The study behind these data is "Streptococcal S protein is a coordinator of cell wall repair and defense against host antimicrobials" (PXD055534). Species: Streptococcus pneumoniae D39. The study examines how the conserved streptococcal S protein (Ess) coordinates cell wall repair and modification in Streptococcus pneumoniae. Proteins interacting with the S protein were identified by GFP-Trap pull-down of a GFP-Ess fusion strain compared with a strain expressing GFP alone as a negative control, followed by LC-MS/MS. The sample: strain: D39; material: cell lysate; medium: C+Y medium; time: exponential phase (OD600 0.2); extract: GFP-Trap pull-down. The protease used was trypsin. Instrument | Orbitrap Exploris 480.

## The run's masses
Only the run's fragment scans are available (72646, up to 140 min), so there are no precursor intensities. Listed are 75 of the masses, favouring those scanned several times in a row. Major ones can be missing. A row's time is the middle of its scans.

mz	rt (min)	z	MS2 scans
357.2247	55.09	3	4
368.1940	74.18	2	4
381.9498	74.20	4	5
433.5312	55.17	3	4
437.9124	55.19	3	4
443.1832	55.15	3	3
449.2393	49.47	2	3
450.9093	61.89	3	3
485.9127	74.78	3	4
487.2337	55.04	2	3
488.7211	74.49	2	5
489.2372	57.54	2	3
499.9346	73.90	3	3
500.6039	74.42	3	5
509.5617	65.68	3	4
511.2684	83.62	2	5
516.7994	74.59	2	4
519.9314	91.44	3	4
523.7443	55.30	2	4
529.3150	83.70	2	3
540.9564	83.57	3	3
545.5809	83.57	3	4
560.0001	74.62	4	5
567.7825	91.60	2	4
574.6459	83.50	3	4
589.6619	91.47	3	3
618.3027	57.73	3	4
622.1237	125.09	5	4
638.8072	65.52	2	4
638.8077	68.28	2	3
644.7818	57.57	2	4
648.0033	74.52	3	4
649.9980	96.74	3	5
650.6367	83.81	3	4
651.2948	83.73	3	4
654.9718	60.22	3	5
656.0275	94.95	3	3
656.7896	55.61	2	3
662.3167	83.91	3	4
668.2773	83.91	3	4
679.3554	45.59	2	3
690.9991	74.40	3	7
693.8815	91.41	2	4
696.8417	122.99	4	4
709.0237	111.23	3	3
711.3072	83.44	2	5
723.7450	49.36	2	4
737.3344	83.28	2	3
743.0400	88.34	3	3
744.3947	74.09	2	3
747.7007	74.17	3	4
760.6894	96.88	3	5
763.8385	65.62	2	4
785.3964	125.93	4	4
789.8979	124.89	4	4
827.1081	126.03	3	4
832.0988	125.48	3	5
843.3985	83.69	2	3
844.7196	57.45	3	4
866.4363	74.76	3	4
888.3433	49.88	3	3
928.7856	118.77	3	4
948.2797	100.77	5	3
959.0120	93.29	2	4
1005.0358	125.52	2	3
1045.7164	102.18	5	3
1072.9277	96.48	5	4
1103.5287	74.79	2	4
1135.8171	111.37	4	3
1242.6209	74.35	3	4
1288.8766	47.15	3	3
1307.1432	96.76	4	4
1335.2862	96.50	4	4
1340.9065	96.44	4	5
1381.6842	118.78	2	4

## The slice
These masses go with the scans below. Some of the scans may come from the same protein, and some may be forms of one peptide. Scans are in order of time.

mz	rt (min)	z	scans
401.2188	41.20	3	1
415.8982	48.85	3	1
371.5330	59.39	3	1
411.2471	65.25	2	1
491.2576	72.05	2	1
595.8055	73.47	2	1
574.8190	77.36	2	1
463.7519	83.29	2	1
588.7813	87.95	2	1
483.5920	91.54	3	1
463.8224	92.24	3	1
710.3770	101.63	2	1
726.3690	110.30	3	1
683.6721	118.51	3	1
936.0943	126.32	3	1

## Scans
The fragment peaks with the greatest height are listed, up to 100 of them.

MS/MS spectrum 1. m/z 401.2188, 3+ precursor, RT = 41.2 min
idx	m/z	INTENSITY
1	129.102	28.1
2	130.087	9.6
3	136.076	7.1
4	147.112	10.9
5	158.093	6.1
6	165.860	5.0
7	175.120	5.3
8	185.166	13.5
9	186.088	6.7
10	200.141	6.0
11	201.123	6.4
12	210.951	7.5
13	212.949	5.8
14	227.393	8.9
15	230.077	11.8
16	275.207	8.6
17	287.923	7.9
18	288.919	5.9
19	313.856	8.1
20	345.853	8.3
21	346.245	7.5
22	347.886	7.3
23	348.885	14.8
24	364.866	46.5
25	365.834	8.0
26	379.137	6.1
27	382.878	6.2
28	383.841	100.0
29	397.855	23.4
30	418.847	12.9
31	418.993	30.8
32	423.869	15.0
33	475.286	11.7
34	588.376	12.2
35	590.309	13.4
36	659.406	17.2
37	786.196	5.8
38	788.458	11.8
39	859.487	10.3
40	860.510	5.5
Candidate: LDNAEALEAKK
ID confidence: 0.99
Close rivals: none found
Protein: YlxR domain-containing protein (SPD_0480, A0A0H2ZNG1)
What each peak is: 147.11 y1 | 275.21 y2 | 346.25 y3 | 475.29 y4 | 588.38 y5 | 659.41 y6 | 859.49 y8 | 129.10 y1-H2O | 130.09 y1-NH3 | 201.12 a2

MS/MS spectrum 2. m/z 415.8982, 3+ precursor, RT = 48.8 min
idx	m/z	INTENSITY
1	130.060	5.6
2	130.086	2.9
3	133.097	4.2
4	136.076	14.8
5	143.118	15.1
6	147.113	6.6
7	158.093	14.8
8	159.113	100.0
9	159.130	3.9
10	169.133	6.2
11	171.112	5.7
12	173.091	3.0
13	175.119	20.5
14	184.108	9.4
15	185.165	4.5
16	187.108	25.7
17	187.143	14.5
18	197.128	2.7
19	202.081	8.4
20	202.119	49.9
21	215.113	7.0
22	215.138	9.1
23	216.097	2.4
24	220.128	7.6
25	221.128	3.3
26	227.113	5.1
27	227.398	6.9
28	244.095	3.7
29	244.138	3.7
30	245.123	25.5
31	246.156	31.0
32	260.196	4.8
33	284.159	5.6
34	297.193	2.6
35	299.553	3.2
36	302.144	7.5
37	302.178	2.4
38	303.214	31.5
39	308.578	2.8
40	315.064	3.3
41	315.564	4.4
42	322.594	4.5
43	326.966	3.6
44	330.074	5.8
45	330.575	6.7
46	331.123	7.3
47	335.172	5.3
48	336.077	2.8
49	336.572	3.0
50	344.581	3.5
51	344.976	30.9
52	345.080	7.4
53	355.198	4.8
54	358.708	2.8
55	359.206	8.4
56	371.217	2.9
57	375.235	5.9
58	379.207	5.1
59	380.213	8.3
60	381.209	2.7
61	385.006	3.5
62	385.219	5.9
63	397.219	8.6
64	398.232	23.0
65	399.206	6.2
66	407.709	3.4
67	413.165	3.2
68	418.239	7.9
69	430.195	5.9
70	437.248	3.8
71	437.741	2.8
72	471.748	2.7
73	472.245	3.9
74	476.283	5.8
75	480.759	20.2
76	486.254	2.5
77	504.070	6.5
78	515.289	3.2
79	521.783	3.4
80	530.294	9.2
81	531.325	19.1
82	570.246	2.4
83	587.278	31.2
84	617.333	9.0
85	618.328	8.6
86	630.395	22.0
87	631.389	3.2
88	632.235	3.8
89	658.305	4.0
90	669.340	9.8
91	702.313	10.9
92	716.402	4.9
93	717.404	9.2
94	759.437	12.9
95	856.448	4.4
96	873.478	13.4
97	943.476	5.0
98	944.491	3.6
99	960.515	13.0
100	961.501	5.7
Candidate: SVVSNEVIDKR
ID confidence: 0.99
Close rivals: none found
Protein: YlxR domain-containing protein (SPD_0480, A0A0H2ZNG1)
What each peak is: 175.12 y1 | 303.21 y2 | 418.24 y3 | 531.33 y4 | 630.40 y5 | 759.44 y6 | 873.48 y7 | 437.25 y7^2 | 960.52 y8 | 480.76 y8^2 | 530.29 y9^2 | 187.11 b2 | 943.48 b9 | 158.09 y1-NH3 | 371.22 y6-H2O^2 | 856.45 y7-NH3 | 472.25 y8-NH3^2 | 521.78 y9-NH3^2 | 355.20 b4-H2O | 159.11 a2 | 331.12 int. SNE | 430.20 int. VSNE

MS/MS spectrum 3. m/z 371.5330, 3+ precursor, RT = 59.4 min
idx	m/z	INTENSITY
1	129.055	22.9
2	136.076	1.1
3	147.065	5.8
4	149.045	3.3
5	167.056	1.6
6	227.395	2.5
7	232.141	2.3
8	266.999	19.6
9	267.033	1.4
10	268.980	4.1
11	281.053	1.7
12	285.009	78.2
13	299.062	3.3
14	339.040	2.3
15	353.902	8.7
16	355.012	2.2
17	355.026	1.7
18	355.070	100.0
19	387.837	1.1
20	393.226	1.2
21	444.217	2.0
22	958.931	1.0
Candidate: AHIAYIPDGR
ID confidence: 0.90
Close rivals: none found
Protein: GTP cyclohydrolase 1 (folE, Q04MF9)
What each peak is: 232.14 y2 | 444.22 y4 | 393.23 b4 | 136.08 immonium Y

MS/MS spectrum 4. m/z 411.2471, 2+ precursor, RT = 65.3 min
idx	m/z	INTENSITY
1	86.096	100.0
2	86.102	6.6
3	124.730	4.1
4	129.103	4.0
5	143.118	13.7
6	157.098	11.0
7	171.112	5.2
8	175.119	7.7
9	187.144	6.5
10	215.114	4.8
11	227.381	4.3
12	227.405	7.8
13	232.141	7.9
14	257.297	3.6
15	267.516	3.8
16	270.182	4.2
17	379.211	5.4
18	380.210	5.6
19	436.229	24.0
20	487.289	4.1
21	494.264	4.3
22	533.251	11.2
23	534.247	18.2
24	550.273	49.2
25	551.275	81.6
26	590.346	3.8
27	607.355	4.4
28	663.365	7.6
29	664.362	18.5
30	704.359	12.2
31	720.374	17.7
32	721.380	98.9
Candidate: TIIYVGR
ID confidence: 0.65
Close rivals: none found
Protein: Rqc2 homolog RqcH (rqcH, A0A0H2ZPC8), if the peptide is right
What each peak is: 175.12 y1 | 232.14 y2 | 494.26 y4 | 607.36 y5 | 590.35 b5 | 215.11 y2-NH3 | 187.14 a2 | 86.10 immonium L/I

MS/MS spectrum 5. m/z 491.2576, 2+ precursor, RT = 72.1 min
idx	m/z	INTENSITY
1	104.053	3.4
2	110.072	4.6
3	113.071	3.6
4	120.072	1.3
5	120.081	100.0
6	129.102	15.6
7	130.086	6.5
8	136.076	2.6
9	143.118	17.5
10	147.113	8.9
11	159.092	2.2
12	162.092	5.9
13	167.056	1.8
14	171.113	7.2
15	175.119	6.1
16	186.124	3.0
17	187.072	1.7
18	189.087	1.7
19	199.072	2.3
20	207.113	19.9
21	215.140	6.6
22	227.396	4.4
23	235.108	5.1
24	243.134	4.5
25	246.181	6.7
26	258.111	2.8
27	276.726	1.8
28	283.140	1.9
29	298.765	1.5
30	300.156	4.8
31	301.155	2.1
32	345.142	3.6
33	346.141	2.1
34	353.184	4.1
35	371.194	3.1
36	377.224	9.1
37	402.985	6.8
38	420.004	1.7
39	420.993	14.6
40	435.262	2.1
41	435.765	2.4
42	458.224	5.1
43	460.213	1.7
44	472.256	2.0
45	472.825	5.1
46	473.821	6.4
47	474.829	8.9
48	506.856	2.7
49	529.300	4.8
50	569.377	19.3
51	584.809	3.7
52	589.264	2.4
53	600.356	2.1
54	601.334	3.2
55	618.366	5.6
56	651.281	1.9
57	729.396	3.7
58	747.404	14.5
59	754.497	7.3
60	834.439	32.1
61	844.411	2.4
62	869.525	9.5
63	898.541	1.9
Candidate: FSEQLMVK
ID confidence: 0.99
Close rivals: none found
Protein: Cps2T (cps2T, Q9ZII4)
What each peak is: 147.11 y1 | 246.18 y2 | 377.22 y3 | 618.37 y5 | 747.40 y6 | 834.44 y7 | 235.11 b2 | 129.10 y1-H2O | 130.09 y1-NH3 | 601.33 y5-NH3 | 729.40 y6-H2O | 346.14 b3-H2O | 207.11 a2 | 258.11 int. EQ | 345.14 int. SEQ | 353.18 int. EQL-H2O | 371.19 int. EQL | 458.22 int. SEQL | 472.26 int. QLMV | 104.05 immonium M | 120.08 immonium F

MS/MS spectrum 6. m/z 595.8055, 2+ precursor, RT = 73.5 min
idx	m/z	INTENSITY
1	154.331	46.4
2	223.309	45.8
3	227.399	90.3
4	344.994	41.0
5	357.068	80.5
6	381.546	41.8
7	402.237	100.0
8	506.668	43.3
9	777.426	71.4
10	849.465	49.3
Candidate: EGQVFIDPTGK
ID confidence: 0.60
Close rivals: none found
Protein: YlxR domain-containing protein (SPD_0480, A0A0H2ZNG1), if the peptide is right
What each peak is: 402.24 y4 | 777.43 y7

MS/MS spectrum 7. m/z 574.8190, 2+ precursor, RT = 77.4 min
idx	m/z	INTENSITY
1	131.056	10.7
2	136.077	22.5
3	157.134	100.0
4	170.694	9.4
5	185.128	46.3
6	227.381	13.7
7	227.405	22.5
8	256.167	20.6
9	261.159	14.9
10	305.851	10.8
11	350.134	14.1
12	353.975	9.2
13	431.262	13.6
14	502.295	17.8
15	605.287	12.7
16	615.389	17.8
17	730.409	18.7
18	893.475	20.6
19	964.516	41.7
Candidate: AIAYDIAAVNK
ID confidence: 0.99
Close rivals: none found
Protein: Cps2T (cps2T, Q9ZII4)
What each peak is: 261.16 y2 | 431.26 y4 | 502.30 y5 | 615.39 y6 | 730.41 y7 | 893.48 y8 | 964.52 y9 | 185.13 b2 | 256.17 b3 | 157.13 a2 | 350.13 int. AYD | 136.08 immonium Y

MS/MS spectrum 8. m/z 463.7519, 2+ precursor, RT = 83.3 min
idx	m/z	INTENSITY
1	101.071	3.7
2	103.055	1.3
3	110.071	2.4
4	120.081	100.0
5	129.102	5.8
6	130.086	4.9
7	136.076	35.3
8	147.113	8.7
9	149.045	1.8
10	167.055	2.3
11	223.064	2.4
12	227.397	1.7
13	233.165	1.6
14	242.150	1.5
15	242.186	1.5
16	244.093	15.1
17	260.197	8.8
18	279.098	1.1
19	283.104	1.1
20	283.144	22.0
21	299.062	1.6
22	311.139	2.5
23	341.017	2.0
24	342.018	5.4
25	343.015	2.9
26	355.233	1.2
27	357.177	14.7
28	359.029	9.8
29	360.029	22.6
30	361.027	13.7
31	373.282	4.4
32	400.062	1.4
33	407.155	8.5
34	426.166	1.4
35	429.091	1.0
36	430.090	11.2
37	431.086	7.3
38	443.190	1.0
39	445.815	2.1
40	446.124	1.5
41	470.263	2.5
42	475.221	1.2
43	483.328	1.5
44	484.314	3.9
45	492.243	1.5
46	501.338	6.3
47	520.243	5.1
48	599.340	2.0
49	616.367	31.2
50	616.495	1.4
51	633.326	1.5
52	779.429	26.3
Candidate: FYDQLLK
ID confidence: 0.99
Close rivals: none found
Protein: Cps2T (cps2T, Q9ZII4)
What each peak is: 147.11 y1 | 260.20 y2 | 373.28 y3 | 501.34 y4 | 616.37 y5 | 779.43 y6 | 311.14 b2 | 426.17 b3 | 129.10 y1-H2O | 130.09 y1-NH3 | 242.19 y2-H2O | 483.33 y4-H2O | 484.31 y4-NH3 | 599.34 y5-NH3 | 283.14 a2 | 242.15 int. QL | 244.09 int. DQ | 279.10 int. YD | 355.23 int. QLL | 357.18 int. DQL | 407.16 int. YDQ | 470.26 int. DQLL | 520.24 int. YDQL | 101.07 immonium Q | 120.08 immonium F | 136.08 immonium Y

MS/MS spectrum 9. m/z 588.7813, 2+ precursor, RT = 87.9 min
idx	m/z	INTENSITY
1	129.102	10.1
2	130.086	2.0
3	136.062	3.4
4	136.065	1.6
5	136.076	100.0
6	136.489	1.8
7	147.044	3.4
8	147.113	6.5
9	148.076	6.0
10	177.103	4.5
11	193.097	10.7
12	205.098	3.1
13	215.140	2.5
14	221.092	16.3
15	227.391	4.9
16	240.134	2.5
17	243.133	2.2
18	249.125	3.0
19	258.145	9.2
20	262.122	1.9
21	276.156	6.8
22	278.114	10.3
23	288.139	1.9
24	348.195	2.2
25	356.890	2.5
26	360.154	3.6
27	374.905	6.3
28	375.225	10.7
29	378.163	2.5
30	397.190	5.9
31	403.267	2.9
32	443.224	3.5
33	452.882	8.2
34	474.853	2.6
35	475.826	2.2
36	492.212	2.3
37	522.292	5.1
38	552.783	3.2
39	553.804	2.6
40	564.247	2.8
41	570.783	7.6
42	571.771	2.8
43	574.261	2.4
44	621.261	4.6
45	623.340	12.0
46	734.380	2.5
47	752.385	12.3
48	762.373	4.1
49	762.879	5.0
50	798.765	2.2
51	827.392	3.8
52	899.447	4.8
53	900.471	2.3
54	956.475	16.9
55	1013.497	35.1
Candidate: YGGFETFVEK
ID confidence: 0.99
Close rivals: none found
Protein: Cps2T (cps2T, Q9ZII4)
What each peak is: 147.11 y1 | 276.16 y2 | 375.23 y3 | 522.29 y4 | 623.34 y5 | 752.39 y6 | 899.45 y7 | 956.48 y8 | 1013.50 y9 | 221.09 b2 | 278.11 b3 | 129.10 y1-H2O | 130.09 y1-NH3 | 258.15 y2-H2O | 734.38 y6-H2O | 193.10 a2 | 177.10 int. GF-CO | 205.10 int. GF | 249.13 int. TF | 348.20 int. TFV | 136.08 immonium Y

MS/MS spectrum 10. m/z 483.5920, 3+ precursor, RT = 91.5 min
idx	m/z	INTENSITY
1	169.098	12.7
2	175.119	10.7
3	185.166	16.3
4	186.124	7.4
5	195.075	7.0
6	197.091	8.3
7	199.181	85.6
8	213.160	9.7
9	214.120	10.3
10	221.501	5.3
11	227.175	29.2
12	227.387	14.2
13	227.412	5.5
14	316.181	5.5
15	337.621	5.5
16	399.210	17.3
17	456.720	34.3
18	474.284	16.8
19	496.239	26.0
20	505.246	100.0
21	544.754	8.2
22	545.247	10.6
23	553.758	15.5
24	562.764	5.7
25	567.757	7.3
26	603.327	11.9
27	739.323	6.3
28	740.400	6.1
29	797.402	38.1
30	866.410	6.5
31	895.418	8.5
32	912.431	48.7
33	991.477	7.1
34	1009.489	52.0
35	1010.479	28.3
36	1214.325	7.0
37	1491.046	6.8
Candidate: LLVNPDGHEWLR
ID confidence: 0.99
Close rivals: none found
Protein: Cps2T (cps2T, Q9ZII4)
What each peak is: 175.12 y1 | 474.28 y3 | 603.33 y4 | 797.40 y6 | 399.21 y6^2 | 912.43 y7 | 456.72 y7^2 | 1009.49 y8 | 505.25 y8^2 | 227.18 b2 | 895.42 y7-NH3 | 991.48 y8-H2O | 496.24 y8-H2O^2 | 553.76 y9-NH3^2 | 199.18 a2 | 185.17 int. LV-CO | 186.12 int. VN-CO | 213.16 int. LV | 214.12 int. VN

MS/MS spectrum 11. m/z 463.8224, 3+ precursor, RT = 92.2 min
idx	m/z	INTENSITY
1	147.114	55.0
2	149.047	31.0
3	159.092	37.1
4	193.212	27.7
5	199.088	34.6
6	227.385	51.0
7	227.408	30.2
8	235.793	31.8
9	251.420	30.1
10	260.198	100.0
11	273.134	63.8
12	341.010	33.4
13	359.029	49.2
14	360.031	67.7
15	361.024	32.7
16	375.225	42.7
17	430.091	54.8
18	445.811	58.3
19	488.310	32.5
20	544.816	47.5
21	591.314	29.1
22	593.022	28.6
Candidate: no confident match

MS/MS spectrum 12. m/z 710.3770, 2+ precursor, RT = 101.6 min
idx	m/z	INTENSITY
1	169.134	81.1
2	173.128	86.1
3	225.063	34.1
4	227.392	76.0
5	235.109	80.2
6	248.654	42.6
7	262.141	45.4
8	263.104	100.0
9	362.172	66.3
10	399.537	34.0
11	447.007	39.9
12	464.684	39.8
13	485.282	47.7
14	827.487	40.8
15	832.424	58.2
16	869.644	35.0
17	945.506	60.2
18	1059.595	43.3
Candidate: DFVLITNVEQNK
ID confidence: 0.90
Close rivals: none found
Protein: Cps2T (cps2T, Q9ZII4)
What each peak is: 832.42 y7 | 945.51 y8 | 263.10 b2 | 362.17 b3 | 235.11 a2

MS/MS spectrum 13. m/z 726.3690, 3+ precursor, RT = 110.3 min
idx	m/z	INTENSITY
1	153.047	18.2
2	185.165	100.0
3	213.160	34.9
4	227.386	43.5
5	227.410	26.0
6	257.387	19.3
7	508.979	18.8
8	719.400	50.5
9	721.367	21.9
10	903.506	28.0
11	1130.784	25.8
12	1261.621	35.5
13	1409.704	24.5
Candidate: VIEAVEQFDENAISELDKK
ID confidence: 0.60
Close rivals: none found
Protein: Cps2T (cps2T, Q9ZII4), if the peptide is right
What each peak is: 719.40 y6 | 903.51 y8 | 1261.62 y11 | 213.16 b2 | 185.17 a2

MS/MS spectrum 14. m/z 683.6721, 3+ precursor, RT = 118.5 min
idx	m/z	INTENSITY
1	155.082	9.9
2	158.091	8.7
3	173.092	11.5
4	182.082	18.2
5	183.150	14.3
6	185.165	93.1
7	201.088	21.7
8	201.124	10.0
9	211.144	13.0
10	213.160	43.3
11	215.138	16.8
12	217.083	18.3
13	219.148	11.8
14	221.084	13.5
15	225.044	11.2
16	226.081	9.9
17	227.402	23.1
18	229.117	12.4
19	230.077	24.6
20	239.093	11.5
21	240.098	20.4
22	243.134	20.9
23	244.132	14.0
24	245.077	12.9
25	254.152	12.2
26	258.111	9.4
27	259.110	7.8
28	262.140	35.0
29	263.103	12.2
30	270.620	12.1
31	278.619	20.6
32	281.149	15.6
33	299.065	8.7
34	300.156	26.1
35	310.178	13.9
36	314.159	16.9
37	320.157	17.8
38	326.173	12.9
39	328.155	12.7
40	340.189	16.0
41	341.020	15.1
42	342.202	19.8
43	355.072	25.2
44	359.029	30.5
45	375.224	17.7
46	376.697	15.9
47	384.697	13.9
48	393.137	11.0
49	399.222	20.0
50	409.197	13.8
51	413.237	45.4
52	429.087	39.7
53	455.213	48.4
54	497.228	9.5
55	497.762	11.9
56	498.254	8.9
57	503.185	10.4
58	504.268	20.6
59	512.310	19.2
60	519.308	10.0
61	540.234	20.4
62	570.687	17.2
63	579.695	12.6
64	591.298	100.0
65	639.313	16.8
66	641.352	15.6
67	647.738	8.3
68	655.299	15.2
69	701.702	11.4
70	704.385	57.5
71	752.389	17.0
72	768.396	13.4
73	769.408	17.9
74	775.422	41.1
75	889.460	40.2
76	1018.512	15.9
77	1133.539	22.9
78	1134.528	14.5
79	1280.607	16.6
Candidate: VIEAVEQFDENAISELDK
ID confidence: 0.99
Close rivals: none found
Protein: Cps2T (cps2T, Q9ZII4)
What each peak is: 262.14 y2 | 375.22 y3 | 504.27 y4 | 591.30 y5 | 704.39 y6 | 775.42 y7 | 889.46 y8 | 1018.51 y9 | 1133.54 y10 | 1280.61 y11 | 213.16 b2 | 342.20 b3 | 413.24 b4 | 512.31 b5 | 641.35 b6 | 769.41 b7 | 244.13 y2-H2O | 752.39 b7-NH3 | 185.17 a2 | 173.09 int. EA-CO | 201.09 int. EA | 201.12 int. IS | 215.14 int. IE-CO | 217.08 int. SE | 229.12 int. VE | 240.10 int. EQ-H2O | 243.13 int. IE | 245.08 int. DE | 258.11 int. EQ | 263.10 int. FD | 300.16 int. EAV

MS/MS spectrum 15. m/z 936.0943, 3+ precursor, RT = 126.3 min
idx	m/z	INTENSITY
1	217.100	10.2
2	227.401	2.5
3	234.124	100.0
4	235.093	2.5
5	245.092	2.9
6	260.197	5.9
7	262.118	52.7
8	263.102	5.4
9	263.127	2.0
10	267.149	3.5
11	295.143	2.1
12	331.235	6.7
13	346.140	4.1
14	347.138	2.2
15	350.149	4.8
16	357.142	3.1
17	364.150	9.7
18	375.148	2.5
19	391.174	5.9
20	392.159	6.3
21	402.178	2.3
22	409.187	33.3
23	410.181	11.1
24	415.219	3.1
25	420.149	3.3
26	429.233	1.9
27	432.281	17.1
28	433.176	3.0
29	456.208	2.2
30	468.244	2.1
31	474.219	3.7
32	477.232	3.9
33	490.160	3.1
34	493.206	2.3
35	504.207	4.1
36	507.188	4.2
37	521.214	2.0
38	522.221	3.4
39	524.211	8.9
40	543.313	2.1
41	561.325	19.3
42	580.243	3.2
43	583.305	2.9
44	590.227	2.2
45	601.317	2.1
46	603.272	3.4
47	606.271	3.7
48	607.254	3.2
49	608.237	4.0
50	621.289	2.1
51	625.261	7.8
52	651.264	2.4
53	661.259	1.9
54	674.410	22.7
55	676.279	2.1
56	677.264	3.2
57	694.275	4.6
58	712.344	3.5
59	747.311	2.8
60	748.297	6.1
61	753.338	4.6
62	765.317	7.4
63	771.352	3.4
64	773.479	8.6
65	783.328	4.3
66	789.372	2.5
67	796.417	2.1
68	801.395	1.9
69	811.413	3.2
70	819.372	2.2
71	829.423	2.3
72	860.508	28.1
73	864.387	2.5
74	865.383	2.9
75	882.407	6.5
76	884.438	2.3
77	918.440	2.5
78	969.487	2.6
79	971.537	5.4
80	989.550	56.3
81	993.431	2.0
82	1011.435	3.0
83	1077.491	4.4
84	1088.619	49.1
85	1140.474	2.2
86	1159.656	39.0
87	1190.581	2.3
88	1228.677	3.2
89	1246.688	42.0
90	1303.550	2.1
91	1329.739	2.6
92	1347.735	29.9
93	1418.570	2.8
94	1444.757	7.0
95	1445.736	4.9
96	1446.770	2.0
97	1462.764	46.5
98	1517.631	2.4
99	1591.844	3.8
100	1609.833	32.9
Candidate: IAEAFTWEEIVVDYEEEFEGGKSE
ID confidence: 0.90
Close rivals: none found
Protein: Cps2T (cps2T, Q9ZII4)
What each peak is: 235.09 y2 | 477.23 y5 | 606.27 y6 | 753.34 y7 | 1011.44 y9 | 1140.47 y10 | 1303.55 y11 | 1418.57 y12 | 1517.63 y13 | 865.38 y15^2 | 1077.49 b9 | 1190.58 b10 | 864.39 y8-H2O | 433.18 y8-NH3^2 | 993.43 y9-H2O | 801.40 b7-H2O

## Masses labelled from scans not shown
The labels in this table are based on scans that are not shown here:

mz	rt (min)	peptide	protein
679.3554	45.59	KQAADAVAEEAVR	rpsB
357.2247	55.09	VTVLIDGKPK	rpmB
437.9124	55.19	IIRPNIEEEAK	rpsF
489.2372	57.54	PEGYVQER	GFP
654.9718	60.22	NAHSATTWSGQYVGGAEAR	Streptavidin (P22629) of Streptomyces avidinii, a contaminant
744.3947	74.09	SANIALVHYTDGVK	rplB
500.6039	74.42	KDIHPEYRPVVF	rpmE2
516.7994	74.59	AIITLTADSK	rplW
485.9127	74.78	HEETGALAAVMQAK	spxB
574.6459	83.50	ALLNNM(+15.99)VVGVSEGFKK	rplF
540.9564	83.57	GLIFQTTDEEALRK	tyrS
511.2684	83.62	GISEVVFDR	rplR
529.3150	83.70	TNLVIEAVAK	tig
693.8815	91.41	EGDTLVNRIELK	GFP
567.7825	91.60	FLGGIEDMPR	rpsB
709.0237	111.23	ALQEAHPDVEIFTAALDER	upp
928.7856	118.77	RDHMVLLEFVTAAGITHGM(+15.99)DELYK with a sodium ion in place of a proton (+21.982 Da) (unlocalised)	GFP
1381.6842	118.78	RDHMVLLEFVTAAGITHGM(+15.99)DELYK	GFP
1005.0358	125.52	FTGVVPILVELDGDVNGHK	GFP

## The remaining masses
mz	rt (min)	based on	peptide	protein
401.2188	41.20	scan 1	LDNAEALEAKK	YlxR domain-containing protein (A0A0H2ZNG1)
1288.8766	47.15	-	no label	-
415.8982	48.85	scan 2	SVVSNEVIDKR	YlxR domain-containing protein (A0A0H2ZNG1)
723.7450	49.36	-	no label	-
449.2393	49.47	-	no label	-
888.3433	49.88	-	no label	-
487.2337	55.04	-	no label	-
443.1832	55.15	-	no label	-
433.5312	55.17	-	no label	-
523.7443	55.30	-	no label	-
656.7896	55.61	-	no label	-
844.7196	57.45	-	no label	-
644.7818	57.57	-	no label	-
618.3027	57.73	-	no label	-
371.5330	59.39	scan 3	AHIAYIPDGR	folE
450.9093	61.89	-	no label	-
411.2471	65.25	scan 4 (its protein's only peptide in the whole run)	TIIYVGR (uncertain)	rqcH, if the peptide is right (rests on one peptide)
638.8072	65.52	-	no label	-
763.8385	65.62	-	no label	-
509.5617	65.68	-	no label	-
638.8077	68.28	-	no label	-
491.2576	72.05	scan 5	FSEQLMVK	cps2T
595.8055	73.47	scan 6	EGQVFIDPTGK (uncertain)	YlxR domain-containing protein (A0A0H2ZNG1), if the peptide is right
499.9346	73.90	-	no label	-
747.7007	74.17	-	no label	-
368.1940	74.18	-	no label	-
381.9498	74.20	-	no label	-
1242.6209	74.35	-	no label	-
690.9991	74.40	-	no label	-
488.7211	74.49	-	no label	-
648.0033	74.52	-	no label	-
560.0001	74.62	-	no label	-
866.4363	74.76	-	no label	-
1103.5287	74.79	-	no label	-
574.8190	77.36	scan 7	AIAYDIAAVNK	cps2T
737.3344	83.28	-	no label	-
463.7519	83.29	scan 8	FYDQLLK	cps2T
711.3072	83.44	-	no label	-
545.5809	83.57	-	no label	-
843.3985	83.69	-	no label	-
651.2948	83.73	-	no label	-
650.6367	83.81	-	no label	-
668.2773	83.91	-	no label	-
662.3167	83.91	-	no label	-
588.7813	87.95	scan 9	YGGFETFVEK	cps2T
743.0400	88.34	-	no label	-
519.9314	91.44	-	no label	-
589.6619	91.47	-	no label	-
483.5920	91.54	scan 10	LLVNPDGHEWLR	cps2T
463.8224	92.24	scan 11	no label	-
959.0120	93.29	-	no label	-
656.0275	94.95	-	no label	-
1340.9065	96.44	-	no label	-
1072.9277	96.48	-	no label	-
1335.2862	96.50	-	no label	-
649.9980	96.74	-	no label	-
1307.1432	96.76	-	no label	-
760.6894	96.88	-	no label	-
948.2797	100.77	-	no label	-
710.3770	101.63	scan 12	DFVLITNVEQNK	cps2T
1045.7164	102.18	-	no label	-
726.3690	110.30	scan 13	VIEAVEQFDENAISELDKK (uncertain)	cps2T, if the peptide is right
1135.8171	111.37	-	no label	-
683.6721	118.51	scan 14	VIEAVEQFDENAISELDK	cps2T
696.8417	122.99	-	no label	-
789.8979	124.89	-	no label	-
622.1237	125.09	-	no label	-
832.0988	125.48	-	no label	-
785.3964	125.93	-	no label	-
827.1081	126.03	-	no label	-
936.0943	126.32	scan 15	IAEAFTWEEIVVDYEEEFEGGKSE	cps2T

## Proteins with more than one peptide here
- Scans 1 and 2: 2 peptides of YlxR domain-containing protein (SPD_0480, A0A0H2ZNG1). These scans cover residues 11-21 and 51-61 of its 97 residues. Scan 6 may belong here too.
- Scans 5, 7, 8, 9, 10, 12, 14 and 15: 8 peptides of Cps2T (cps2T, Q9ZII4). These scans cover residues 17-26, 77-87, 127-138, 151-158, 248-266, 348-365 and 371-394 of its 394 residues. Scan 13 may belong here too.